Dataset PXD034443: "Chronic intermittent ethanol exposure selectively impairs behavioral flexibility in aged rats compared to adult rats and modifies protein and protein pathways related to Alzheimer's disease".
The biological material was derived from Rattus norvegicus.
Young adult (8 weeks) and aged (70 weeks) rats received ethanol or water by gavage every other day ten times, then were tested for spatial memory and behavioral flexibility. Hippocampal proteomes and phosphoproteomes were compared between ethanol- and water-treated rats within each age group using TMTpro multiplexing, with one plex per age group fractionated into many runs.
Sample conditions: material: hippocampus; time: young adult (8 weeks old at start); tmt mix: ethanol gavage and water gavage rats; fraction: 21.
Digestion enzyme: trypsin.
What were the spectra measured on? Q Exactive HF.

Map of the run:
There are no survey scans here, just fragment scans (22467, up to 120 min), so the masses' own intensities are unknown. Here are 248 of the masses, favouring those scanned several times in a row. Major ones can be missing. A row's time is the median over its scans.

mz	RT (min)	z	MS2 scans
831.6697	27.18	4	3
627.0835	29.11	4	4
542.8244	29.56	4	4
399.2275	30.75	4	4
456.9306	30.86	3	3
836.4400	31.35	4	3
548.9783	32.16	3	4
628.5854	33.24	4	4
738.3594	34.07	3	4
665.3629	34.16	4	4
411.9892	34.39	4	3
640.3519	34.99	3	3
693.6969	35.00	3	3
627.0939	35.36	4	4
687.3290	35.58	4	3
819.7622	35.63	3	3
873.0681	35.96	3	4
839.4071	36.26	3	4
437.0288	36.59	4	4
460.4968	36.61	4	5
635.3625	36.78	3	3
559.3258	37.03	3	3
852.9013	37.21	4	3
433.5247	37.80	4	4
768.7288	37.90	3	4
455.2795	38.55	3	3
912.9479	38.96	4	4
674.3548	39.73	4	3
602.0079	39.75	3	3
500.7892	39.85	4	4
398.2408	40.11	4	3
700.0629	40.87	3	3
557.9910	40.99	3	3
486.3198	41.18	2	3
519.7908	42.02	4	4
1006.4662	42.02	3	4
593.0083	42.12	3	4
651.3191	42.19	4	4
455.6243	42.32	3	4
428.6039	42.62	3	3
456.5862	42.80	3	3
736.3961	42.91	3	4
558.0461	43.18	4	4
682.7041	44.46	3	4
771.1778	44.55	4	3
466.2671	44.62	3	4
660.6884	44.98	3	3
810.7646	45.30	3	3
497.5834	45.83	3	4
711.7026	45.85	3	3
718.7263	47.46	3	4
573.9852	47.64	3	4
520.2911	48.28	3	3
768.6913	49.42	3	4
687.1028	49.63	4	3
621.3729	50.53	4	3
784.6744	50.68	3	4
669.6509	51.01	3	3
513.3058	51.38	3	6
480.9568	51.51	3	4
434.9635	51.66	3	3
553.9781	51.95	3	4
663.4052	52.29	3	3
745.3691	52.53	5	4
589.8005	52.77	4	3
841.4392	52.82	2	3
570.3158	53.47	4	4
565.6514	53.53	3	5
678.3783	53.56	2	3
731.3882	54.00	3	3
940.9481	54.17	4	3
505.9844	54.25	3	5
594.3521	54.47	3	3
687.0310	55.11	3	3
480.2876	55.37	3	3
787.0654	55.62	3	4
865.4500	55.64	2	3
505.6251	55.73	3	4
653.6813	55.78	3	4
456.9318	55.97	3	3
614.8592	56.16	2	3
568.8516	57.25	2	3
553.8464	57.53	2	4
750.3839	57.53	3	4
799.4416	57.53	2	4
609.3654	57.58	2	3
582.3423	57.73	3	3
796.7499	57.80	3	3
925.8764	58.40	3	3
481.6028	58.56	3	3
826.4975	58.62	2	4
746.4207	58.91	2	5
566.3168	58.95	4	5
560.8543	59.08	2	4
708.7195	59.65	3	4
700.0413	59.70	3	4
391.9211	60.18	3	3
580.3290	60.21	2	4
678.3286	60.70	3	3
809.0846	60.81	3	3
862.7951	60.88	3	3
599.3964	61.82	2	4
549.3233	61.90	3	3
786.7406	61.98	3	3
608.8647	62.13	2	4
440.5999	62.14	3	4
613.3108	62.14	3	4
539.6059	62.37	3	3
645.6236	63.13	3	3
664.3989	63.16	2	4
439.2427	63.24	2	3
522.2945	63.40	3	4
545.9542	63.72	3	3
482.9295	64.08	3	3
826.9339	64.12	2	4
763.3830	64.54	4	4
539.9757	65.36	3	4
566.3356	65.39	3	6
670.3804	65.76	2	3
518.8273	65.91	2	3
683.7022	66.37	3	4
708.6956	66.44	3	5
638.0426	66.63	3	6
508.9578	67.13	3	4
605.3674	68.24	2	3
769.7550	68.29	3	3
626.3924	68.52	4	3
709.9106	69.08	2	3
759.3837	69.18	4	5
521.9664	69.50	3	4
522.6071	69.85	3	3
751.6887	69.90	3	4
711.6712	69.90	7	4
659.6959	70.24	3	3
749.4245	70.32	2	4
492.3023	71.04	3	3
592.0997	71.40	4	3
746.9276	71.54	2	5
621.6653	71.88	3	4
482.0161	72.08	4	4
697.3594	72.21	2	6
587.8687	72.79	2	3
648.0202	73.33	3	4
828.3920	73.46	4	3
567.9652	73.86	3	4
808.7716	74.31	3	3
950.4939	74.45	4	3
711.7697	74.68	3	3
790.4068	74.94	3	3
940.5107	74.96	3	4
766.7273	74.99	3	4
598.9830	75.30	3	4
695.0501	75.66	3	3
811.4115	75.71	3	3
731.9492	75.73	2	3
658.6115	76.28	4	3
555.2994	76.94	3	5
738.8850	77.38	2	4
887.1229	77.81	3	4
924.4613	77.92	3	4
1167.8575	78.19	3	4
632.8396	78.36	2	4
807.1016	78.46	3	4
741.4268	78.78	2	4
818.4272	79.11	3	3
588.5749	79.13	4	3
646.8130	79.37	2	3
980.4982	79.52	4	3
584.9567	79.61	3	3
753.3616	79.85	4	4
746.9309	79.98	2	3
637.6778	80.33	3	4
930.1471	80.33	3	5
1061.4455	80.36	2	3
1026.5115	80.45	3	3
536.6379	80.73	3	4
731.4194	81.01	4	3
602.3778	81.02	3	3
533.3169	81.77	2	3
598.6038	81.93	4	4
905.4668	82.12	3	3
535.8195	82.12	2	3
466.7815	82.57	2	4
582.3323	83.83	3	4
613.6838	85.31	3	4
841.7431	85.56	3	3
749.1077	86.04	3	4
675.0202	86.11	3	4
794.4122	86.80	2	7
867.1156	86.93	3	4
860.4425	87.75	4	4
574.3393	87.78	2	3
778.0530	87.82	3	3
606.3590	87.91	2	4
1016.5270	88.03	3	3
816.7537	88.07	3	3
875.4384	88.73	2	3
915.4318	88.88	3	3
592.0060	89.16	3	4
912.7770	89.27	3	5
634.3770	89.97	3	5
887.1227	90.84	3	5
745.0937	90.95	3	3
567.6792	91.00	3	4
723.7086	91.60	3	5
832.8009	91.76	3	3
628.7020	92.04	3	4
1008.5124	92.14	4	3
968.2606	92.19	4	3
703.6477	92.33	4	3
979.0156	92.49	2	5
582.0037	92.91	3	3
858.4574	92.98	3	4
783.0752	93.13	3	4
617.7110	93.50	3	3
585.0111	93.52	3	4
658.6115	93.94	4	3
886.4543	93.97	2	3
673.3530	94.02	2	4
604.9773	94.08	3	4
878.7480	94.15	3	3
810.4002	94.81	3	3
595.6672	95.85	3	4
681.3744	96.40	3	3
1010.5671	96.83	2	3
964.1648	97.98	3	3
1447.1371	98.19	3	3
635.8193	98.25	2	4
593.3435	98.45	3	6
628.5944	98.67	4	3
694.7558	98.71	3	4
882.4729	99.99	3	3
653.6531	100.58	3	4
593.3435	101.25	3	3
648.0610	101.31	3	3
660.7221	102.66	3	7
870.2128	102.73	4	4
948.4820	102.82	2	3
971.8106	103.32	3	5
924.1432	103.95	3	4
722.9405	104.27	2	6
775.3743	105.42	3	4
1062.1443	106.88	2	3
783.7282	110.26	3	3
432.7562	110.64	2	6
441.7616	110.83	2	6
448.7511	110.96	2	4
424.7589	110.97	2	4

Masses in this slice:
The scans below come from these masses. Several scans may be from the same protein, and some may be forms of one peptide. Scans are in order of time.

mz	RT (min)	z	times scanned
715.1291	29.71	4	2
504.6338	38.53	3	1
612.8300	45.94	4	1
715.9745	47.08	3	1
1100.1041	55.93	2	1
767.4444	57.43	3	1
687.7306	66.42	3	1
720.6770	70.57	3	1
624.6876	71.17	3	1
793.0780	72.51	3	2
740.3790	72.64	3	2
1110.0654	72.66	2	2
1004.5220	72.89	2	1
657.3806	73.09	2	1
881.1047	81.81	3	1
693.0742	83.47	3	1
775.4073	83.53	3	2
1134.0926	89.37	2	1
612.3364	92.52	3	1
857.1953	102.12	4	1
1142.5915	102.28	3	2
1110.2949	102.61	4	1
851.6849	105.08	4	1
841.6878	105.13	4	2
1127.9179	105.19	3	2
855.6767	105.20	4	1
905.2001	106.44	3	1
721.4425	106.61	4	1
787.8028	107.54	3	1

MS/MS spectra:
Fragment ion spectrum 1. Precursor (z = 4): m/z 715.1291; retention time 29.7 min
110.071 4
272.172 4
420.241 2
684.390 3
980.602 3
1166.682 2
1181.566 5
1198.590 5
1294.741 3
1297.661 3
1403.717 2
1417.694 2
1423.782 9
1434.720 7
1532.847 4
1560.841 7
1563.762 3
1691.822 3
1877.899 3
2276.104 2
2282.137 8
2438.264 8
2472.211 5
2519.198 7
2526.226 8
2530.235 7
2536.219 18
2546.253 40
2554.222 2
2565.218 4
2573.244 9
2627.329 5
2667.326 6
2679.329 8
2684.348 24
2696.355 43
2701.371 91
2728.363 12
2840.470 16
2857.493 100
Ions assigned: y2 +PR at 272.172, y5 +QQR at 684.390, y9 at 1198.590, y10 +V at 1297.661, y11 +H at 1434.720, y12 +E at 1563.762, y13 +Q at 1691.822, y14 +W at 1877.899, y16 +K[TMTpro]Q at 2438.264, b1 +[TMTpro]-D at 420.241, b3 +K[TMTpro]Q at 980.602, b4 +W at 1166.682, b5 +Q at 1294.741, b6 +E at 1423.782, b7 +H at 1560.841, y9-NH3 at 1181.566, y11-NH3 at 1417.694, a7 at 1532.847, parent at 2857.493, immonium H at 110.071
Match: [TMTpro]-DK[TMTpro]QWQEHVQQEEQQRPR
How sure: very strong
Protein: Intersectin-1 (Itsn1, Q9WVE9)

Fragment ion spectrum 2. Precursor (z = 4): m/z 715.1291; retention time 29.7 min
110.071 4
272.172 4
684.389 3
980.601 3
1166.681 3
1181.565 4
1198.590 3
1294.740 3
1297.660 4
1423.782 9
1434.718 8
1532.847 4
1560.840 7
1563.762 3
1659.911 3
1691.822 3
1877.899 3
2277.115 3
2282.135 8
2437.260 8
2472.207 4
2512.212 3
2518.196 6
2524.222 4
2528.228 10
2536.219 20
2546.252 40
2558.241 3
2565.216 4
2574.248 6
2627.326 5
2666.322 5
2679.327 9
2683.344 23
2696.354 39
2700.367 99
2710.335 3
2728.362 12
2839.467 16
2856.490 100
The same precursor as scan 1 and at about the same time. The peaks in common include scan 1's y2, y5, y9, y10, y11, y12, y13 and y14.
Ions assigned: y2 +PR at 272.172, y5 +QQR at 684.389, y9 at 1198.590, y10 +V at 1297.660, y11 +H at 1434.718, y12 +E at 1563.762, y13 +Q at 1691.822, y14 +W at 1877.899, b3 +[TMTpro]-DK[TMTpro]Q at 980.601, b4 +W at 1166.681, b5 +Q at 1294.740, b6 +E at 1423.782, b7 +H at 1560.840, b8 +V at 1659.911, y9-NH3 at 1181.565, a7 at 1532.847, immonium H at 110.071
Match: [TMTpro]-DK[TMTpro]QWQEHVQQEEQQRPR
How sure: very strong
Protein: Intersectin-1 (Itsn1, Q9WVE9)

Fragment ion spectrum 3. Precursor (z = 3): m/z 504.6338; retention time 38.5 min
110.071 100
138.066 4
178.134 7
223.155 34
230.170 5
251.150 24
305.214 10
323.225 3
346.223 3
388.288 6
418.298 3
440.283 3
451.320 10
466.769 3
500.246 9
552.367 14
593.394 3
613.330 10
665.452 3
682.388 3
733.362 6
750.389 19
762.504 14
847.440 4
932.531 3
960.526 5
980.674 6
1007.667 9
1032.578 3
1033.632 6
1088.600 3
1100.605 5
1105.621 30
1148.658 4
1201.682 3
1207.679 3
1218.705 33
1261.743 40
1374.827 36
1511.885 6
Ions assigned: y1 +K[TMTpro] at 451.320, y2 +T at 552.367, y3 +L at 665.452, y4 +P at 762.504, y6 +RD at 1033.632, y7 +D at 1148.658, y8 +L at 1261.743, y9 +L at 1374.827, b2 +HL at 251.150, b6 at 750.389, b7 +P at 847.440, b8 +L at 960.526, b3-H2O at 346.223, b6-NH3 at 733.362, a2 at 223.155, a8 at 932.531, parent at 1511.885, int. LDRD at 500.246, immonium H at 110.071, intact tag at 305.214
Match: HLLDRDPLTK[TMTpro]
How sure: very strong
Protein: Copine-7 (Cpne7, H1UBN0)

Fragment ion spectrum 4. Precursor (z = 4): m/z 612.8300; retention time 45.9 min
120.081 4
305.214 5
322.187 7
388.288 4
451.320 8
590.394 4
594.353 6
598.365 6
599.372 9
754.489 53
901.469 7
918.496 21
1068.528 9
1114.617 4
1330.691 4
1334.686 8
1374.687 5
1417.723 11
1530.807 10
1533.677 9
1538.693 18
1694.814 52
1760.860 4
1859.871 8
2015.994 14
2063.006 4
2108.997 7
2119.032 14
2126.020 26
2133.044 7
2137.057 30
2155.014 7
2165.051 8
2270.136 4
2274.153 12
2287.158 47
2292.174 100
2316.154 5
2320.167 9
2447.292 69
Ions assigned: y1 +K[TMTpro] at 451.320, y3 +FR at 754.489, y7 at 1114.617, y9 +SE at 1330.691, y10 +S at 1417.723, y11 +I at 1530.807, y13 +DD at 1760.860, b5 at 918.496, b9 at 1334.686, b13 at 1694.814, y2-NH3 at 590.394, b5-NH3 at 901.469, immonium F at 120.081, intact tag at 305.214
Match: [TMTpro]-NLRDDISSETSGDFRK[TMTpro]
How sure: strong
Protein: Annexin A3 (Anxa3, P14669)

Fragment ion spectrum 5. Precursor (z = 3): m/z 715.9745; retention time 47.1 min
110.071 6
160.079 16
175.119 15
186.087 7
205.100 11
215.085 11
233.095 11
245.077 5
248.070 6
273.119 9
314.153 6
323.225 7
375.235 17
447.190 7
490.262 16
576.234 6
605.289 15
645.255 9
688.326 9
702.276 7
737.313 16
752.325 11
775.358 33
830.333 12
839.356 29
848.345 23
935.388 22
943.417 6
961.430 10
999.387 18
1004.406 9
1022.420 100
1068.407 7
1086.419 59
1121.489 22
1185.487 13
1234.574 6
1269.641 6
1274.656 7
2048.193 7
Ions assigned: y1 +R at 175.119, y3 +TV at 375.235, y4 +D at 490.262, y5 +D at 605.289, y6 +M[Oxidation] at 752.325, y7 +S at 839.356, y8 +C[Carbamidomethyl] at 999.387, y9 +S at 1086.419, y10 +V at 1185.487, b2 +MT at 233.095, b4 +VD at 447.190, b5 +E at 576.234, b8 +SGQ at 848.345, b9 +L at 961.430, y6-CH4SO at 688.326, y7-CH4SO at 775.358, y8-CH4SO at 935.388, y9-CH4SO at 1022.420, y9-H2O at 1068.407, y10-CH4SO at 1121.489, y11-CH4SO at 1234.574, b2-H2O at 215.085, b3-H2O at 314.153, b6-H2O at 645.255, b7-H2O at 702.276, b8-H2O at 830.333, b9-H2O at 943.417, a2 at 205.100, int. GQ at 186.087, int. DE at 245.077, int. SC[Carbamidomethyl] at 248.070, int. SGQ at 273.119
Match: MTVDESGQLVSC[Carbamidomethyl]SM[Oxidation]DDTVR
How sure: very strong
Protein: WD repeat-containing protein 1 (Wdr1, Q5RKI0)

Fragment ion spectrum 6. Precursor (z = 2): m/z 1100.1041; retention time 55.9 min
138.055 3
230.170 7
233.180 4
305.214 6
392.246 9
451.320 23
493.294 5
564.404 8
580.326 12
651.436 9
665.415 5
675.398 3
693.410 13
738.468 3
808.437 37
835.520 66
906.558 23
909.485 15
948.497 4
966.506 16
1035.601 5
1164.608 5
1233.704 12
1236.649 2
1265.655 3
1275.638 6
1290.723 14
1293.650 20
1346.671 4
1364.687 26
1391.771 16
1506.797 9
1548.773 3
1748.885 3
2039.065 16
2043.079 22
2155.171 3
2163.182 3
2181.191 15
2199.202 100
Ions assigned: y1 +K[TMTpro] at 451.320, y2 +L at 564.404, y3 +S at 651.436, y4 +S at 738.468, y5 +P at 835.520, y6 +A at 906.558, y7 +E at 1035.601, y9 +PT at 1233.704, y10 +G at 1290.723, y11 +T at 1391.771, y12 +D at 1506.797, b1 +[TMTpro]-S at 392.246, b2 +T at 493.294, b3 +S at 580.326, b4 +I at 693.410, b5 +D at 808.437, b6 +T at 909.485, b7 +G at 966.506, b9 +PT at 1164.608, b10 +E at 1293.650, b11 +A at 1364.687, b13 +PS at 1548.773, b15 +SL at 1748.885, b4-H2O at 675.398, b7-H2O at 948.497, b10-H2O at 1275.638, b11-H2O at 1346.671, a4 at 665.415, a10 at 1265.655, parent at 2199.202, intact tag at 305.214
Match: [TMTpro]-STSIDTGPTEAPSSLK[TMTpro]
How sure: very strong
Protein: Intersectin-1 (Itsn1, Q9WVE9)

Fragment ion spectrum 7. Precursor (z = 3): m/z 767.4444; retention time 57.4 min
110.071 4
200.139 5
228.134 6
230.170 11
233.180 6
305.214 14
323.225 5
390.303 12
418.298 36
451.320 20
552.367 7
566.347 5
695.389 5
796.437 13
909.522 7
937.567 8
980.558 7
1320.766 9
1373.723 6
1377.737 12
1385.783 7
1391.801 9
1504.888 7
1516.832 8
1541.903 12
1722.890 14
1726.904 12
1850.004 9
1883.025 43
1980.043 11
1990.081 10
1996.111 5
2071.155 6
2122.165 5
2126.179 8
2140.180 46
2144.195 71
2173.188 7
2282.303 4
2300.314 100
Ions assigned: y1 +K[TMTpro] at 451.320, y2 +D at 566.347, y3 +E at 695.389, y4 +T at 796.437, y5 +L at 909.522, y6 +A at 980.558, y8 +K[TMTpro]E at 1541.903, y11 +PED at 1883.025, b1 +[TMTpro]-L at 418.298, b6 at 1320.766, b7 +A at 1391.801, b8 +L at 1504.888, b11 +TED at 1850.004, a1 at 390.303, parent at 2300.314, intact tag at 305.214
Match: [TMTpro]-LPEDK[TMTpro]EALTEDK[TMTpro]
How sure: very strong
Protein: Ubiquitin-like modifier-activating enzyme 1 (Uba1, Q5U300)

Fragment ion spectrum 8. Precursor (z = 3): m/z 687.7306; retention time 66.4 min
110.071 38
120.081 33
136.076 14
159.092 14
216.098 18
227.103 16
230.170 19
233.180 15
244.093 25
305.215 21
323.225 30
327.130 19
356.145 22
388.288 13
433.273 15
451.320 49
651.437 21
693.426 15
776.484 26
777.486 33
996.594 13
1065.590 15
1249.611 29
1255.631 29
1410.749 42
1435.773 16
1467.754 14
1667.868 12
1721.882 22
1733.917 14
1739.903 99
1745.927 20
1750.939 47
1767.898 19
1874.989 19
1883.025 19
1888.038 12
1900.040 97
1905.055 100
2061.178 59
Ions assigned: y1 +K[TMTpro] at 451.320, y3 +VT at 651.437, y6 +PW[Oxidation]D at 1065.590, b1 +[TMTpro]-Q at 433.273, b3 +FL at 693.426, b5 +FR at 996.594, b8 +PW[Oxidation]D at 1410.749, parent at 2061.178, immonium F at 120.081, immonium W at 159.092, intact tag at 305.215
Match: [TMTpro]-QFLFRPW[Oxidation]DVTK[TMTpro]
How sure: weak
Alternatives: [TMTpro]-QFLFRP[Oxidation]WDVTK[TMTpro], very weak
Protein: Ubiquitin-like modifier-activating enzyme 1 (Uba1, Q5U300), if the peptide is right

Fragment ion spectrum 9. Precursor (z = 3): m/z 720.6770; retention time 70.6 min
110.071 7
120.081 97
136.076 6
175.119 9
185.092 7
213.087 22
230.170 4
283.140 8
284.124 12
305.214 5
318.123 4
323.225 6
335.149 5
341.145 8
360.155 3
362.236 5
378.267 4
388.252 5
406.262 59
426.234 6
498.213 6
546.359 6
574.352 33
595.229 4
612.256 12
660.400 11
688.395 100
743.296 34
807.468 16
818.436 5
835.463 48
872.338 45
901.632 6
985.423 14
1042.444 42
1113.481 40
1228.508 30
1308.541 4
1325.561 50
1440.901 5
Ions assigned: y1 +R at 175.119, y2 +C[Carbamidomethyl] at 335.149, y3 +Y at 498.213, y4 +N at 612.256, y5 +M at 743.296, y6 +E at 872.338, y7 +L at 985.423, y8 +G at 1042.444, y9 +A at 1113.481, y10 +D at 1228.508, y11 +P at 1325.561, b1 +[TMTpro]-T at 406.262, b3 +PA at 574.352, b4 +N at 688.395, b5 +F at 835.463, y2-NH3 at 318.123, y4-NH3 at 595.229, y11-NH3 at 1308.541, b5-NH3 at 818.436, a1 at 378.267, a3 at 546.359, a4 at 660.400, a5 at 807.468, int. PD-CO at 185.092, int. PD at 213.087, int. PAN at 283.140, int. PDA at 284.124, int. PDAG at 341.145, int. FPD at 360.155, immonium F at 120.081, immonium Y at 136.076, intact tag at 305.214
Match: [TMTpro]-TPANFPDAGLEMNYC[Carbamidomethyl]R
How sure: very strong
Protein: Plasminogen (Plg, Q01177)

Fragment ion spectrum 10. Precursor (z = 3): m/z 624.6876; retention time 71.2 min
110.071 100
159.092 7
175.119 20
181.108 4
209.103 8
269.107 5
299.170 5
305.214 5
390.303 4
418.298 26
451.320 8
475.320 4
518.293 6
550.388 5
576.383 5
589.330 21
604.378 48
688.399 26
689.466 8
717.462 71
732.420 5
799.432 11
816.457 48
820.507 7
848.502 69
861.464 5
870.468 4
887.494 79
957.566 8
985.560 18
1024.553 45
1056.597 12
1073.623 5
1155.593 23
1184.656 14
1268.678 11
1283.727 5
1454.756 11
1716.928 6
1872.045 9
Ions assigned: y1 +R at 175.119, y4 +TIE at 518.293, y5 +A at 589.330, y6 +V at 688.399, y7 +Q at 816.457, y8 +A at 887.494, y9 +H at 1024.553, y10 +M at 1155.593, y11 +L at 1268.678, y12 +W at 1454.756, b1 +[TMTpro]-L at 418.298, b2 +W at 604.378, b3 +L at 717.462, b4 +M at 848.502, b5 +H at 985.560, b6 +A at 1056.597, b7 +Q at 1184.656, b8 +V at 1283.727, y7-NH3 at 799.432, y8-NH3 at 870.468, a1 at 390.303, a2 at 576.383, a3 at 689.466, a4 at 820.507, a5 at 957.566, parent at 1872.045, int. HA-CO at 181.108, int. HA at 209.103, int. MH at 269.107, int. AQV at 299.170, immonium H at 110.071, immonium W at 159.092, intact tag at 305.214
Match: [TMTpro]-LWLMHAQVATIER
How sure: very strong
Protein: Leucine-rich repeat-containing protein 4B (Lrrc4b, P0CC10)

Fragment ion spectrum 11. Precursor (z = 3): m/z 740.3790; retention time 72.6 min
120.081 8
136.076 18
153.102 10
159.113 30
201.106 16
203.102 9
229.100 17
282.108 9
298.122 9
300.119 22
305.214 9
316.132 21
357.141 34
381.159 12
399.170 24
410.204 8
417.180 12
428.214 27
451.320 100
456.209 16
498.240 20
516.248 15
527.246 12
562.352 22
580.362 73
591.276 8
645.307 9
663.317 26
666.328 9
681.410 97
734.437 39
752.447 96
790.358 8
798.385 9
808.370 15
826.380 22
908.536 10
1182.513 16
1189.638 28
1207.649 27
Ions assigned: y1 +K[TMTpro] at 451.320, y2 +E at 580.362, y3 +T at 681.410, y4 +A at 752.447, y6 +GV at 908.536, y9 +PSD at 1207.649, y2-H2O at 562.352, y4-H2O at 734.437, y9-H2O at 1189.638, a2 at 159.113, int. PM-CO at 201.106, int. PM at 229.100, int. PSD-H2O at 282.108, int. PMS-H2O at 298.122, int. PSD at 300.119, int. PMS at 316.132, int. PSDG at 357.141, int. VFY at 410.204, int. PMST at 417.180, int. PSDGV at 456.209, int. PMSTV at 516.248, int. PSDGVA at 527.246, int. PMSTVF at 663.317, immonium F at 120.081, immonium Y at 136.076, intact tag at 305.214
Match: SVPMSTVFYPSDGVATEK[TMTpro]
How sure: strong
Protein: Transketolase (Tkt, P50137)

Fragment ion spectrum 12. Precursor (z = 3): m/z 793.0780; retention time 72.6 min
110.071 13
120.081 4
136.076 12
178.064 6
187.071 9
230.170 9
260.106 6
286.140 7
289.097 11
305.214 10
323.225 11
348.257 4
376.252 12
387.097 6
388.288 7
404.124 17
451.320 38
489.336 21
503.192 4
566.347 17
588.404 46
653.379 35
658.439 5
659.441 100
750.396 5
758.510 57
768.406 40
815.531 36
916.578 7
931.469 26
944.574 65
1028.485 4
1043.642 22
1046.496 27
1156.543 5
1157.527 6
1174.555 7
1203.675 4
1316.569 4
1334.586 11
Ions assigned: y1 +K[TMTpro] at 451.320, y2 +D at 566.347, y3 +S at 653.379, y4 +D at 768.406, y5 +Y at 931.469, y6 +D at 1046.496, y7 +Q at 1174.555, y8 +C[Carbamidomethyl] at 1334.586, b1 +[TMTpro]-A at 376.252, b2 +L at 489.336, b3 +V at 588.404, b4 +A at 659.441, b5 +V at 758.510, b6 +G at 815.531, b7 +E at 944.574, b8 +V at 1043.642, b9 +C[Carbamidomethyl] at 1203.675, y4-H2O at 750.396, y6-H2O at 1028.485, y7-H2O at 1156.543, y7-NH3 at 1157.527, y8-H2O at 1316.569, a1 at 348.257, a7 at 916.578, int. GE at 187.071, int. VC[Carbamidomethyl] at 260.106, int. VGE at 286.140, int. C[Carbamidomethyl]Q at 289.097, int. C[Carbamidomethyl]QD at 404.124, int. VC[Carbamidomethyl]QD at 503.192, immonium Y at 136.076, intact tag at 305.214
Match: [TMTpro]-ALVAVGEVC[Carbamidomethyl]QDYDSDK[TMTpro]
How sure: very strong
Protein: Copine-7 (Cpne7, H1UBN0)

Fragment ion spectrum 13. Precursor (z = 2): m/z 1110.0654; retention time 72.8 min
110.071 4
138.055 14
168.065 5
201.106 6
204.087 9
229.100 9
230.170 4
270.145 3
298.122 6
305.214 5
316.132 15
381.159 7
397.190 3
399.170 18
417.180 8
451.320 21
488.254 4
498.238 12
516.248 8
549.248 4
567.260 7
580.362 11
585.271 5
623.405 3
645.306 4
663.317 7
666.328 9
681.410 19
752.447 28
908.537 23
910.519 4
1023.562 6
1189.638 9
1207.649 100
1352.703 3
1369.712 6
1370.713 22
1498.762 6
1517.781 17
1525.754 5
Same neutral mass as scan 11, in a different charge state and at about the same time. Shared peaks include scan 11's y1, y2, y3, y4, y6 and y9.
Ions assigned: y1 +K[TMTpro] at 451.320, y2 +E at 580.362, y3 +T at 681.410, y4 +A at 752.447, y6 +GV at 908.537, y7 +D at 1023.562, y9 +PS at 1207.649, y10 +Y at 1370.713, y11 +F at 1517.781, y9-H2O at 1189.638, y10-H2O at 1352.703, b4-H2O at 397.190, b6-H2O at 585.271, int. PM-CO at 201.106, int. PM at 229.100, int. PMS-H2O at 298.122, int. PMS at 316.132, int. PMST at 417.180, int. PMSTV at 516.248, int. PMSTVF at 663.317, intact tag at 305.214
Match: SVPMSTVFYPSDGVATEK[TMTpro]
How sure: strong
Alternatives: SVPMTSVFYPSDGVATEK[TMTpro], very weak
Protein: Transketolase (Tkt, P50137)

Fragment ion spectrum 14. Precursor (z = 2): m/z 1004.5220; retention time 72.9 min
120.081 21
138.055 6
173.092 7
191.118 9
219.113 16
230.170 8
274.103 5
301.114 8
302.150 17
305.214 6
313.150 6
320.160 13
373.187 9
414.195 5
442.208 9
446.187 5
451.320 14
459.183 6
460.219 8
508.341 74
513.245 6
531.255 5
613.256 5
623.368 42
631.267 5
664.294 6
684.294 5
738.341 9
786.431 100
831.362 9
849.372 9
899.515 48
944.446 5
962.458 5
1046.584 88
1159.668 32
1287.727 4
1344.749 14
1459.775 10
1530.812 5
Ions assigned: y1 +K[TMTpro] at 451.320, y2 +G at 508.341, y3 +D at 623.368, y4 +Y at 786.431, y5 +I at 899.515, y6 +F at 1046.584, y7 +I at 1159.668, y8 +Q at 1287.727, y9 +G at 1344.749, y10 +D at 1459.775, y11 +A at 1530.812, b2 +FA at 219.113, b3 +T at 320.160, b7 at 664.294, b9 +GQ at 849.372, b10 +I at 962.458, b3-H2O at 302.150, b4-H2O at 373.187, b5-H2O at 460.219, b6-H2O at 531.255, b9-H2O at 831.362, b10-H2O at 944.446, a2 at 191.118, int. AT at 173.092, int. SAD at 274.103, int. DGQ at 301.114, int. DGQI at 414.195, immonium F at 120.081, intact tag at 305.214
Match: FATASADGQIFIYDGK[TMTpro]
How sure: very strong
Protein: WD repeat-containing protein 1 (Wdr1, Q5RKI0)

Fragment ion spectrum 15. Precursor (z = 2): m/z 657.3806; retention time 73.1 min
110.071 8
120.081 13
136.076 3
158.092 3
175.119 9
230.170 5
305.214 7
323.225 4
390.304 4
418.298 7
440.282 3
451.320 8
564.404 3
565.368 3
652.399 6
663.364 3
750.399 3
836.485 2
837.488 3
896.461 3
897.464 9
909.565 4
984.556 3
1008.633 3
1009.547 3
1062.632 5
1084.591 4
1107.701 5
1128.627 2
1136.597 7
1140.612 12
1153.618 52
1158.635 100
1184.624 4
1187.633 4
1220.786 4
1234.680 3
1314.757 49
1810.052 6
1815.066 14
Ions assigned: y1 +R at 175.119, y8 at 896.461, b1 +[TMTpro]-I at 418.298, b2 +F at 565.368, b3 +S at 652.399, b5 +PS at 836.485, y1-NH3 at 158.092, a1 at 390.304, immonium F at 120.081, intact tag at 305.214
Match: [TMTpro]-IFSPSFVGR
How sure: strong
Protein: Myotubularin related protein 10 (Mtmr10, G3V810)

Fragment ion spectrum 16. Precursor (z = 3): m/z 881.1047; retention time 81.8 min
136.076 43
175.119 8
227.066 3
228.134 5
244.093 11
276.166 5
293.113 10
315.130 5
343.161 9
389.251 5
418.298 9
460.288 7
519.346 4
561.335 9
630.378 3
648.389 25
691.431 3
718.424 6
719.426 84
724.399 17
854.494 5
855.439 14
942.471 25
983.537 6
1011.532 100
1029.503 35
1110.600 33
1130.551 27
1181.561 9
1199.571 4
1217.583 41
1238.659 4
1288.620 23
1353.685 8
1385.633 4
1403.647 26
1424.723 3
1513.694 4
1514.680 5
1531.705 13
Ions assigned: y1 +R at 175.119, y2 +T at 276.166, y3 +L at 389.251, y4 +A at 460.288, y5 +T at 561.335, y6 +Y at 724.399, y7 +M at 855.439, y8 +S at 942.471, y9 +S at 1029.503, y10 +T at 1130.551, y11 +S at 1217.583, y12 +A at 1288.620, y13 +D at 1403.647, y14 +Q at 1531.705, b1 +[TMTpro]-L at 418.298, b2 +T at 519.346, b3 +E at 648.389, b4 +A at 719.426, b6 +YE at 1011.532, b7 +V at 1110.600, b8 +Q at 1238.659, b9 +D at 1353.685, b10 +A at 1424.723, y11-H2O at 1199.571, y13-H2O at 1385.633, y14-H2O at 1513.694, y14-NH3 at 1514.680, b3-H2O at 630.378, a4 at 691.431, a6 at 983.537, int. VQ at 228.134, int. QD at 244.093, int. YE at 293.113, int. QDA at 315.130, int. VQD at 343.161, immonium Y at 136.076
Match: [TMTpro]-LTEAYEVQDASTSSMYTALTR
How sure: very strong
Protein: Acid sphingomyelinase-like phosphodiesterase (Smpdl3b, Q4V7D9)

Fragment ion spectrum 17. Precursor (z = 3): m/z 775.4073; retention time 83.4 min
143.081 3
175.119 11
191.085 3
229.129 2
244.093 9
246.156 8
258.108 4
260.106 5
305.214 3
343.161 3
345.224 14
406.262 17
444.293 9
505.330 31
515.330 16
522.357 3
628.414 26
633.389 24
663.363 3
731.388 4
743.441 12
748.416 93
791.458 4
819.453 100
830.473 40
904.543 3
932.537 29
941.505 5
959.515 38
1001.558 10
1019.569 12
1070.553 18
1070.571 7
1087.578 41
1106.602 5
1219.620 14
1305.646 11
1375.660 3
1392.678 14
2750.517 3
Ions assigned: y1 +R at 175.119, y2 +A at 246.156, y3 +V at 345.224, y4 +V at 444.293, y5 +A at 515.330, y6 +I at 628.414, y7 +D at 743.441, y8 +S at 830.473, y9 +E at 959.515, y10 +Q at 1087.578, y12 +SM at 1305.646, y13 +S at 1392.678, b1 +[TMTpro]-T at 406.262, b2 +V at 505.330, b3 +Q at 633.389, b4 +D at 748.416, b5 +A at 819.453, b6 +L at 932.537, b7 +S at 1019.569, b8 +S at 1106.602, y2-NH3 at 229.129, y9-H2O at 941.505, y10-NH3 at 1070.553, y13-NH3 at 1375.660, b4-NH3 at 731.388, b7-H2O at 1001.558, b9-H2O at 1219.620, a5 at 791.458, a6 at 904.543, int. QD at 244.093, int. QE at 258.108, int. MQ at 260.106, int. VQD at 343.161, intact tag at 305.214
Match: [TMTpro]-TVQDALSSMQESDIAVVAR
How sure: very strong
Protein: Apolipoprotein C-III (Apoc3, A0ABK0LZU0)

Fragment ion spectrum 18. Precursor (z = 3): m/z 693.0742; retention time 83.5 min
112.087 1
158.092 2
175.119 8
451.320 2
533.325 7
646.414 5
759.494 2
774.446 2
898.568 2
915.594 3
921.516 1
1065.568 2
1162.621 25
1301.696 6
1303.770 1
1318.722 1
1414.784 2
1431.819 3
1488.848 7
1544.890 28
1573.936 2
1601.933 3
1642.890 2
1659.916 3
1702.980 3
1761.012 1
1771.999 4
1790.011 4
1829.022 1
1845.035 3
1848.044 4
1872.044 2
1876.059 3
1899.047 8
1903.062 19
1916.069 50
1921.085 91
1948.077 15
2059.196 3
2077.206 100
Ions assigned: y1 +R at 175.119, y7 at 774.446, y8 +F at 921.516, y10 +GS at 1065.568, y11 +P at 1162.621, y12 +R at 1318.722, y14 +LI at 1544.890, y15 +D at 1659.916, b2 +[TMTpro]-LD at 533.325, b3 +L at 646.414, b4 +I at 759.494, b5 +R at 915.594, b9 at 1303.770, b10 +Q at 1431.819, b11 +G at 1488.848, b12 +L at 1601.933, b13 +T at 1702.980, b14 +S at 1790.011, y1-NH3 at 158.092, y12-NH3 at 1301.696, y15-NH3 at 1642.890, b5-NH3 at 898.568, b14-H2O at 1771.999, a12 at 1573.936, parent at 2077.206, immonium R-NH3 at 112.087
Match: [TMTpro]-LDLIRPGSFQGLTSLR
How sure: very strong
Protein: Leucine-rich repeat-containing protein 4B (Lrrc4b, P0CC10)

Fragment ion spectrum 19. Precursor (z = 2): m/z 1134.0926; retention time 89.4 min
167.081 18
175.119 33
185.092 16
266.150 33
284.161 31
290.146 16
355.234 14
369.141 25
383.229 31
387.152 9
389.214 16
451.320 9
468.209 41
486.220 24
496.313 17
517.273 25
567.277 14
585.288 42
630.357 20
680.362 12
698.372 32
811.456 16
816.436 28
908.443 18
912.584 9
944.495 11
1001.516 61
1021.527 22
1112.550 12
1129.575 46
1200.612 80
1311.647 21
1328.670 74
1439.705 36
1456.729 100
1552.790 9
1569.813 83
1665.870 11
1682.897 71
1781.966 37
Ions assigned: y1 +R at 175.119, y2 +D at 290.146, y3 +V at 389.214, y4 +Q at 517.273, y5 +L at 630.357, y6 +W at 816.436, y7 +Q at 944.495, y8 +G at 1001.516, y9 +Q at 1129.575, y10 +A at 1200.612, y11 +Q at 1328.670, y12 +Q at 1456.729, y13 +L at 1569.813, y14 +L at 1682.897, y15 +V at 1781.966, b4 at 387.152, b5 +V at 486.220, b6 +V at 585.288, b7 +L at 698.372, b8 +L at 811.456, y9-NH3 at 1112.550, y11-NH3 at 1311.647, y12-NH3 at 1439.705, y13-NH3 at 1552.790, y14-NH3 at 1665.870, b4-H2O at 369.141, b5-H2O at 468.209, b6-H2O at 567.277, b7-H2O at 680.362, int. PS-H2O at 167.081, int. PS at 185.092, int. PSV-H2O at 266.150, int. PSV at 284.161, int. LLQ at 355.234, int. PSVV at 383.229, int. PSVVL at 496.313
Match: SDPSVVLLQQAQGQWLQVDR
How sure: very strong
Protein: Copine-7 (Cpne7, H1UBN0)

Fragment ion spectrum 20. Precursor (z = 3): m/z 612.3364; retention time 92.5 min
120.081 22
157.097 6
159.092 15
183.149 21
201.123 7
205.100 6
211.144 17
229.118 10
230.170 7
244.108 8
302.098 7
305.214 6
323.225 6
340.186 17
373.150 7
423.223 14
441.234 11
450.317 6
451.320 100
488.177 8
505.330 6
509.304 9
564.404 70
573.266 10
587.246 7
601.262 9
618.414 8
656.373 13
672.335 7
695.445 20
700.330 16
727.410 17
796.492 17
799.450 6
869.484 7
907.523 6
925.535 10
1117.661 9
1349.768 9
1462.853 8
Ions assigned: y1 +K[TMTpro] at 451.320, y2 +I at 564.404, y3 +M at 695.445, y4 +T at 796.492, y5 +E at 925.535, b2 +LD at 229.118, b5 +EGW at 601.262, b6 +V at 700.330, y5-H2O at 907.523, y7-H2O at 1117.661, a2 at 201.123, a5 at 573.266, a6 at 672.335, int. PL-CO at 183.149, int. PL at 211.144, int. GW at 244.108, int. DEG at 302.098, int. PLE at 340.186, int. EGW at 373.150, int. PLET at 441.234, int. DEGW at 488.177, immonium W at 159.092, intact tag at 305.214
Match: LDEGWVPLETMIK[TMTpro]
How sure: very strong
Protein: Lupus La protein homolog (Ssb, P38656)

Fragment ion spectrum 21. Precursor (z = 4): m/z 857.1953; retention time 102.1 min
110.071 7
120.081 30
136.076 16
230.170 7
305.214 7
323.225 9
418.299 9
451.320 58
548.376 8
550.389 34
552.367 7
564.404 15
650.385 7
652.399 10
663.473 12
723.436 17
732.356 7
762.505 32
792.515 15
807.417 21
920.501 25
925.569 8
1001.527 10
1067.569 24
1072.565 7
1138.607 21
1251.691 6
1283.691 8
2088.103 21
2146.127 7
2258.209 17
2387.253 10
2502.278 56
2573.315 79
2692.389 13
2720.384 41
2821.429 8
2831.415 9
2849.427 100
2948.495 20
Ions assigned: y1 +K[TMTpro] at 451.320, y2 +I at 564.404, y4 +DI at 792.515, b3 +[TMTpro]-ALY at 652.399, b4 +A at 723.436, b6 +YD at 1001.527, b7 +A at 1072.565, immonium F at 120.081, immonium Y at 136.076, intact tag at 305.214
Match: [TMTpro]-ALYAYDAQDTDELSFNANDVIDIIK[TMTpro]
How sure: strong
Protein: Unconventional myosin-Ie (Myo1e, Q63356)

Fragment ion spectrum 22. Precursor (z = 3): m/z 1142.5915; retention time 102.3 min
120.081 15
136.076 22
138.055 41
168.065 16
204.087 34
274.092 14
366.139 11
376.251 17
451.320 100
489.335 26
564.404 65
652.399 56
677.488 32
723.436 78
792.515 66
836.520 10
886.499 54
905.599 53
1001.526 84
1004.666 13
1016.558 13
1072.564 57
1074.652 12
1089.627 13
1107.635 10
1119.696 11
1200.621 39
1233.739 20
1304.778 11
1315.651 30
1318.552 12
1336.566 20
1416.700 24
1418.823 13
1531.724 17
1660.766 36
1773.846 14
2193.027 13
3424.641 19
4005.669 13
The same neutral mass as scan 21, at another charge and at about the same time. Shared peaks include scan 21's b3, b4, b6, b7, y1, y2 and y4.
Ions assigned: y1 +K[TMTpro] at 451.320, y2 +I at 564.404, y3 +I at 677.488, y4 +D at 792.515, y5 +I at 905.599, y6 +V at 1004.666, y7 +D at 1119.696, y8 +N at 1233.739, y9 +A at 1304.778, y10 +N at 1418.823, b1 +[TMTpro]-A at 376.251, b2 +L at 489.335, b3 +Y at 652.399, b4 +A at 723.436, b5 +Y at 886.499, b6 +D at 1001.526, b7 +A at 1072.564, b8 +Q at 1200.621, b9 +D at 1315.651, b10 +T at 1416.700, b11 +D at 1531.724, b12 +E at 1660.766, b13 +L at 1773.846, b17 at 2193.027, immonium F at 120.081, immonium Y at 136.076
Match: [TMTpro]-ALYAYDAQDTDELSFNANDVIDIIK[TMTpro]
How sure: very strong
Protein: Unconventional myosin-Ie (Myo1e, Q63356)

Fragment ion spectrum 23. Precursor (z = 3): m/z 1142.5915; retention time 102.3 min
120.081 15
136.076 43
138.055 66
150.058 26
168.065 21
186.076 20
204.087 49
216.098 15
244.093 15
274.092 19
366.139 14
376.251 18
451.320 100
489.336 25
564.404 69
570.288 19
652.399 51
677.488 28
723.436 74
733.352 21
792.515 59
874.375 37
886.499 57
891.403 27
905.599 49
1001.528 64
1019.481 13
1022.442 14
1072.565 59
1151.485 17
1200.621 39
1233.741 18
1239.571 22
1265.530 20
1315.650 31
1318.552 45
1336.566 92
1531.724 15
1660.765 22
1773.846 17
Same precursor as scan 22 and at about the same time. Shared peaks include scan 22's b12, b13, y1, y2, y3, y4, y5 and y8.
Ions assigned: y1 +K[TMTpro] at 451.320, y2 +I at 564.404, y3 +I at 677.488, y4 +D at 792.515, y5 +I at 905.599, y8 +NDV at 1233.741, b1 +[TMTpro]-A at 376.251, b2 +L at 489.336, b3 +Y at 652.399, b4 +A at 723.436, b5 +Y at 886.499, b6 +D at 1001.528, b7 +A at 1072.565, b8 +Q at 1200.621, b9 +D at 1315.650, b11 +TD at 1531.724, b12 +E at 1660.765, b13 +L at 1773.846, int. QD-CO at 216.098, int. QD at 244.093, immonium F at 120.081, immonium Y at 136.076
Match: [TMTpro]-ALYAYDAQDTDELSFNANDVIDIIK[TMTpro]
How sure: very strong
Protein: Unconventional myosin-Ie (Myo1e, Q63356)

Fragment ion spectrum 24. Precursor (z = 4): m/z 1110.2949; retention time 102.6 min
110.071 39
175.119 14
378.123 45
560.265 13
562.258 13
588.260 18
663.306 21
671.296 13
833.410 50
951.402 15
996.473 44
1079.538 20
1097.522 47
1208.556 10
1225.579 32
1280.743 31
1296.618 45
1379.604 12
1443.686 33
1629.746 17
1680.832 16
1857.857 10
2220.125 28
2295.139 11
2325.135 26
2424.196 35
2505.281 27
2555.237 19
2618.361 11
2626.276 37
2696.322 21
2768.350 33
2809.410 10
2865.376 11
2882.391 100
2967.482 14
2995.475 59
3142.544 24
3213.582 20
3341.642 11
Ions assigned: y1 +R at 175.119, y5 at 562.258, y6 +T at 663.306, y8 +GL at 833.410, y9 +Y at 996.473, y10 +T at 1097.522, y11 +Q at 1225.579, y12 +A at 1296.618, y13 +F at 1443.686, b17 at 2325.135, b18 +V at 2424.196, b19 +M at 2555.237, b20 +A at 2626.276, b22 +AA at 2768.350, b23 +N at 2882.391, b24 +L at 2995.475, b25 +F at 3142.544, b26 +A at 3213.582, b27 +Q at 3341.642, y11-NH3 at 1208.556, b23-NH3 at 2865.376, a24 at 2967.482, immonium H at 110.071
Match: [TMTpro]-C[Carbamidomethyl]PHPLTFDVN[Ammonia-loss]NTLHLDYVMAAANLFAQTYGLTGSQDR
How sure: very weak
Alternatives: [TMTpro]-C[Carbamidomethyl]PHPLTFDVNN[Ammonia-loss]TLHLDYVMAAANLFAQTYGLTGSQDR, very weak
Protein: Ubiquitin-like modifier-activating enzyme 1 (Uba1, Q5U300), if the peptide is right

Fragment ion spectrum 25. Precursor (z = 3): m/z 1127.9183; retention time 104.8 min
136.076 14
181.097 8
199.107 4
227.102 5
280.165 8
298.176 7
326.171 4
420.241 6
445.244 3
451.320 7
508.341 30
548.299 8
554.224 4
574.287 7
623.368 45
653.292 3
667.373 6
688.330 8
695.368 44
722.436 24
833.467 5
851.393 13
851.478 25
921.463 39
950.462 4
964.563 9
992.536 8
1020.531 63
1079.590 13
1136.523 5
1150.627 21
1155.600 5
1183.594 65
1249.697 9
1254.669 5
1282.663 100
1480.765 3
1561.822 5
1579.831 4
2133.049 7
Ions assigned: y1 +K[TMTpro] at 451.320, y2 +G at 508.341, y3 +D at 623.368, y4 +V at 722.436, y5 +E at 851.478, y6 +I at 964.563, y7 +D at 1079.590, y8 +A at 1150.627, y9 +V at 1249.697, b1 +[TMTpro]-D at 420.241, b2 +Q at 548.299, b3 +F at 695.368, b5 +PE at 921.463, b6 +V at 1020.531, b7 +Y at 1183.594, b8 +V at 1282.663, b10 +PT at 1480.765, b11 +V at 1579.831, b15 at 2133.049, y5-H2O at 833.467, b11-H2O at 1561.822, a3 at 667.373, a6 at 992.536, a7 at 1155.600, a8 at 1254.669, int. PT-H2O at 181.097, int. PT at 199.107, int. PE at 227.102, int. VPT-H2O at 280.165, int. VPT at 298.176, int. PEV at 326.171, int. PTVF at 445.244, int. FENY at 554.224, int. PTVFE at 574.287, int. PTVFEN at 688.330, immonium Y at 136.076
Match: [TMTpro]-DQFPEVYVPTVFENYVADIEVDGK[TMTpro]
How sure: very strong
Protein: Transforming protein RhoA (Rhoa, P61589)

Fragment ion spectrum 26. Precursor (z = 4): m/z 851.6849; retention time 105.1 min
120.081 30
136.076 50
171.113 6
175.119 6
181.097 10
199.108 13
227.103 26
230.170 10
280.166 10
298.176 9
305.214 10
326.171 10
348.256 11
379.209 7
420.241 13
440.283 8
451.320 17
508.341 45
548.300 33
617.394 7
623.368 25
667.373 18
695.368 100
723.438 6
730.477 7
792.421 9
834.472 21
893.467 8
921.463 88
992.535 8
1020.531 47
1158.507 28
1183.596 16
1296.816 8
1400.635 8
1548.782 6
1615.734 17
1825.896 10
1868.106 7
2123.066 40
Ions assigned: y1 +K[TMTpro] at 451.320, y2 +G at 508.341, y3 +D at 623.368, y11 at 1548.782, b1 +[TMTpro]-D at 420.241, b2 +Q at 548.300, b3 +F at 695.368, b4 +P at 792.421, b5 +E at 921.463, b6 +V at 1020.531, b7 +Y at 1183.596, a3 at 667.373, a5 at 893.467, a6 at 992.535, int. VA at 171.113, int. PT-H2O at 181.097, int. PT at 199.108, int. PE at 227.103, int. VPT-H2O at 280.166, int. VPT at 298.176, int. PEV at 326.171, immonium F at 120.081, immonium Y at 136.076, intact tag at 305.214
Match: [TMTpro]-DQFPEVYVPTVFENYVADIEVDGK[TMTpro] plus a sodium ion in place of a proton (+21.982 Da), site not determined
How sure: weak
Protein: Transforming protein RhoA (Rhoa, P61589), if the peptide is right

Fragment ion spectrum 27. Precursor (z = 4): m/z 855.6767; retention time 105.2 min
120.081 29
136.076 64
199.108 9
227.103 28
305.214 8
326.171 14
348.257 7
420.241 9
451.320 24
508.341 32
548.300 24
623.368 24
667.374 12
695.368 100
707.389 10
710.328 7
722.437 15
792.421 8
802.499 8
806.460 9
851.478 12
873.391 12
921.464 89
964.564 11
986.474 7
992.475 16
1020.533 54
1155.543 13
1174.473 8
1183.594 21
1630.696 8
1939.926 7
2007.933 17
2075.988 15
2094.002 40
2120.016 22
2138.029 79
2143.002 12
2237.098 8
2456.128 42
Against scan 25, the neutral mass is about 37.94 Da heavier. The peaks in common include scan 25's b6, b7, y1, y2, y3, y4, y5 and y6.
Ions assigned: y1 +K[TMTpro] at 451.320, y2 +G at 508.341, y3 +D at 623.368, y4 +V at 722.437, y5 +E at 851.478, y6 +I at 964.564, y14 at 1939.926, y16 +PT at 2138.029, y17 +V at 2237.098, b1 +[TMTpro]-D at 420.241, b2 +Q at 548.300, b3 +F at 695.368, b4 +P at 792.421, b5 +E at 921.464, b6 +V at 1020.533, b7 +Y at 1183.594, b14 at 2007.933, b18 at 2456.128, y16-H2O at 2120.016, a3 at 667.374, int. PT at 199.108, int. PE at 227.103, int. PEV at 326.171, immonium F at 120.081, immonium Y at 136.076, intact tag at 305.214
Match: [TMTpro]-DQFPEVYVPTVFENYVADIEVDGK[TMTpro] + a calcium ion in place of two protons (+37.947 Da) (site open)
How sure: strong
Protein: Transforming protein RhoA (Rhoa, P61589)

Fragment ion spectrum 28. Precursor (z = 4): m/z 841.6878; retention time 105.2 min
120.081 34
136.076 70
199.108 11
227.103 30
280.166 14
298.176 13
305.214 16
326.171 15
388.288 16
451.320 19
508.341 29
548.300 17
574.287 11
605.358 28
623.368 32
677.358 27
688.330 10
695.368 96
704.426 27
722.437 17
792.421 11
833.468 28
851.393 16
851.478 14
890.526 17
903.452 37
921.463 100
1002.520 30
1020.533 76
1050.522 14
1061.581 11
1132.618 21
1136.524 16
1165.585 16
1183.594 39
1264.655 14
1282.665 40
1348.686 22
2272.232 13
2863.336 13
Ions assigned: no assignments
Match: no peptide assigned

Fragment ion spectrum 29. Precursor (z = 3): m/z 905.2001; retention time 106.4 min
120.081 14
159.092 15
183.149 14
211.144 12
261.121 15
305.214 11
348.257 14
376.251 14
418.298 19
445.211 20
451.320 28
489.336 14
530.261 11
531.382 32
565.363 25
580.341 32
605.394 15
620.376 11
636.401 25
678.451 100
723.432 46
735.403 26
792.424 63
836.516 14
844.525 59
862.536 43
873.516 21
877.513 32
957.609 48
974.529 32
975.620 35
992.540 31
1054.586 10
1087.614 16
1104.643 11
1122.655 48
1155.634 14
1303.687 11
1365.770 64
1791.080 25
Ions assigned: y1 +K[TMTpro] at 451.320, y2 +N at 565.363, y3 +A at 636.401, y4 +S at 723.432, y5 +L at 836.516, y6 +W[Dioxidation] at 1054.586, y7 +T at 1155.634, y9 +PL at 1365.770, b1 +[TMTpro]-I at 418.298, b2 +I at 531.382, b3 +F at 678.451, b5 +PS at 862.536, b6 +I at 975.620, b7 +M[Oxidation] at 1122.655, b5-H2O at 844.525, b6-H2O at 957.609, b7-H2O at 1104.643, int. LP-CO at 183.149, int. LP at 211.144, int. PSIM[Oxidation] at 445.211, int. PLTW[Dioxidation] at 530.261, immonium F at 120.081, immonium W at 159.092, intact tag at 305.214
Match: [TMTpro]-IIFPSIM[Oxidation]LLPLTW[Dioxidation]LSANK[TMTpro]
How sure: strong
Protein: NADH-ubiquinone oxidoreductase chain 4 (Mt-nd4, P05508)

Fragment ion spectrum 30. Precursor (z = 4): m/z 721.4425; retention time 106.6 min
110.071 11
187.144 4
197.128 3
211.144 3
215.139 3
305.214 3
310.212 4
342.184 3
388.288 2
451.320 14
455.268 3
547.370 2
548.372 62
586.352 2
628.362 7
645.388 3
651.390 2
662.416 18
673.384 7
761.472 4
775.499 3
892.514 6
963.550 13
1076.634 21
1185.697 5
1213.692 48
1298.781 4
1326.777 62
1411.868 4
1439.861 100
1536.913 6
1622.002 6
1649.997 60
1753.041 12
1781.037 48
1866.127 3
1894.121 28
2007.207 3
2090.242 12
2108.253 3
Ions assigned: y1 +K[TMTpro] at 451.320, y2 +P at 548.372, y3 +N at 662.416, y4 +I at 775.499, b4 at 761.472, b5 +M at 892.514, b6 +A at 963.550, b7 +L at 1076.634, b8 +H at 1213.692, b9 +I at 1326.777, b10 +I at 1439.861, b11 +P at 1536.913, b12 +L at 1649.997, b13 +M at 1781.037, b14 +L at 1894.121, b15 +L at 2007.207, b16 +T at 2108.253, y3-NH3 at 645.388, b16-H2O at 2090.242, a8 at 1185.697, a9 at 1298.781, a10 at 1411.868, a12 at 1622.002, a13 at 1753.041, a14 at 1866.127, int. LT-CO at 187.144, int. LT-H2O at 197.128, int. IP at 211.144, int. LT at 215.139, int. PLM at 342.184, int. IPLM at 455.268, immonium H at 110.071, intact tag at 305.214
Match: [TMTpro]-ELTLMALHIIPLMLLTINPK[TMTpro]
How sure: very strong
Protein: NADH-ubiquinone oxidoreductase chain 4 (Mt-nd4, P05508)

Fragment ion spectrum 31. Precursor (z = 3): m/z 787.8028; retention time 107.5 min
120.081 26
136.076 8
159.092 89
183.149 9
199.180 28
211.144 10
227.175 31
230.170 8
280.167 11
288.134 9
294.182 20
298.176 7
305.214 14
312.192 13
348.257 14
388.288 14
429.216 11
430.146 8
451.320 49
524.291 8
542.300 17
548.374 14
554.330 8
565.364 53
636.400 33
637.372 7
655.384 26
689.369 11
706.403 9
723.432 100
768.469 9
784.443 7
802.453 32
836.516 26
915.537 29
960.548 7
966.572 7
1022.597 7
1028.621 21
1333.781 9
Compared with scan 29, this peptide measures about 352.19 Da lighter. Shared peaks include scan 29's y1, y2, y3, y4 and y5.
Ions assigned: y1 +K[TMTpro] at 451.320, y2 +N at 565.364, y3 +A at 636.400, y4 +S at 723.432, y5 +L at 836.516, y6 +W at 1022.597, y9 +PLT at 1333.781, b2 +II at 227.175, b7 at 802.453, b8 +L at 915.537, b9 +L at 1028.621, y4-NH3 at 706.403, b7-H2O at 784.443, a2 at 199.180, int. LP-CO at 183.149, int. LP at 211.144, int. PSI-H2O at 280.167, int. TW at 288.134, int. PLT-H2O at 294.182, int. PSI at 298.176, int. PLT at 312.192, int. PSIM at 429.216, int. PSIML at 542.300, int. PSIMLL at 655.384, immonium F at 120.081, immonium W at 159.092, intact tag at 305.214
Match: IIFPSIMLLPLTWLSANK[TMTpro]
How sure: very strong
Protein: NADH-ubiquinone oxidoreductase chain 4 (Mt-nd4, P05508)

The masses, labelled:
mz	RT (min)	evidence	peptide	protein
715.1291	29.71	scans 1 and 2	[TMTpro]-DK[TMTpro]QWQEHVQQEEQQRPR	Itsn1
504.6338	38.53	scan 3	HLLDRDPLTK[TMTpro]	Cpne7
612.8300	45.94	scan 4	[TMTpro]-NLRDDISSETSGDFRK[TMTpro]	Anxa3
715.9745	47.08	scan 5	MTVDESGQLVSC[Carbamidomethyl]SM[Oxidation]DDTVR	Wdr1
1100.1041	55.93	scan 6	[TMTpro]-STSIDTGPTEAPSSLK[TMTpro]	Itsn1
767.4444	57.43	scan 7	[TMTpro]-LPEDK[TMTpro]EALTEDK[TMTpro]	Uba1
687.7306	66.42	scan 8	[TMTpro]-QFLFRPW[Oxidation]DVTK[TMTpro] (uncertain)	Uba1, if the peptide is right
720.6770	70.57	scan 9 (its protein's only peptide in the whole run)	[TMTpro]-TPANFPDAGLEMNYC[Carbamidomethyl]R	Plg (rests on one peptide)
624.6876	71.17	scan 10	[TMTpro]-LWLMHAQVATIER	Lrrc4b
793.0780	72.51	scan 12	[TMTpro]-ALVAVGEVC[Carbamidomethyl]QDYDSDK[TMTpro]	Cpne7
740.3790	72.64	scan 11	SVPMSTVFYPSDGVATEK[TMTpro]	Tkt
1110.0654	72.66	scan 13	SVPMSTVFYPSDGVATEK[TMTpro]	Tkt
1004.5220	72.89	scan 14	FATASADGQIFIYDGK[TMTpro]	Wdr1
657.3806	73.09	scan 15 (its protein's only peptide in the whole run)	[TMTpro]-IFSPSFVGR	Mtmr10 (rests on one peptide)
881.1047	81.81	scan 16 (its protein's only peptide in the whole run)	[TMTpro]-LTEAYEVQDASTSSMYTALTR	Smpdl3b (rests on one peptide)
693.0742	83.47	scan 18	[TMTpro]-LDLIRPGSFQGLTSLR	Lrrc4b
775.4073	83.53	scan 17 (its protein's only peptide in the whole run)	[TMTpro]-TVQDALSSMQESDIAVVAR	Apoc3 (rests on one peptide)
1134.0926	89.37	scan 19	SDPSVVLLQQAQGQWLQVDR	Cpne7
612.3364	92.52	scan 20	LDEGWVPLETMIK[TMTpro]	Ssb
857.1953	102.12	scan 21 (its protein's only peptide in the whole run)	[TMTpro]-ALYAYDAQDTDELSFNANDVIDIIK[TMTpro]	Myo1e (rests on one peptide)
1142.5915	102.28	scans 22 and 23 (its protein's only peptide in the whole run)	[TMTpro]-ALYAYDAQDTDELSFNANDVIDIIK[TMTpro]	Myo1e (rests on one peptide)
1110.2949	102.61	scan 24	[TMTpro]-C[Carbamidomethyl]PHPLTFDVN[Ammonia-loss]NTLHLDYVMAAANLFAQTYGLTGSQDR (only a guess)	Uba1, if the peptide is right
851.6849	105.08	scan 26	[TMTpro]-DQFPEVYVPTVFENYVADIEVDGK[TMTpro] with a sodium ion in place of a proton (+21.982 Da); the site is not settled (only a guess)	Rhoa, if the peptide is right
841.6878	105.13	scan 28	unknown	-
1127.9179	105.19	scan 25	[TMTpro]-DQFPEVYVPTVFENYVADIEVDGK[TMTpro]	Rhoa
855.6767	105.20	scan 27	[TMTpro]-DQFPEVYVPTVFENYVADIEVDGK[TMTpro] with a calcium ion in place of two protons (+37.947 Da); the site is not settled	Rhoa
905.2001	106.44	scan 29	[TMTpro]-IIFPSIM[Oxidation]LLPLTW[Dioxidation]LSANK[TMTpro]	Mt-nd4
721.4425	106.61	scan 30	[TMTpro]-ELTLMALHIIPLMLLTINPK[TMTpro]	Mt-nd4
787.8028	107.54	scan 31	IIFPSIMLLPLTWLSANK[TMTpro]	Mt-nd4

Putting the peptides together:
- Scans 1, 2 and 6: 2 peptides of Intersectin-1 (Itsn1, Q9WVE9). These scans cover residues 656-672 and 968-983 of its 1713 residues.
- Scans 3, 12 and 19: 3 peptides of Copine-7 (Cpne7, H1UBN0). These scans cover residues 30-59 and 339-354 of its 556 residues.
- Scans 5 and 14: 2 peptides of WD repeat-containing protein 1 (Wdr1, Q5RKI0). These scans cover residues 204-219 and 371-389 of its 606 residues.
- Scans 10 and 18: 2 peptides of Leucine-rich repeat-containing protein 4B (Lrrc4b, P0CC10). These scans cover residues 243-258 and 260-272 of its 709 residues.
- Scans 29, 30 and 31: 2 peptides of NADH-ubiquinone oxidoreductase chain 4 (Mt-nd4, P05508). These scans cover residues 4-21 and 433-452 of its 459 residues.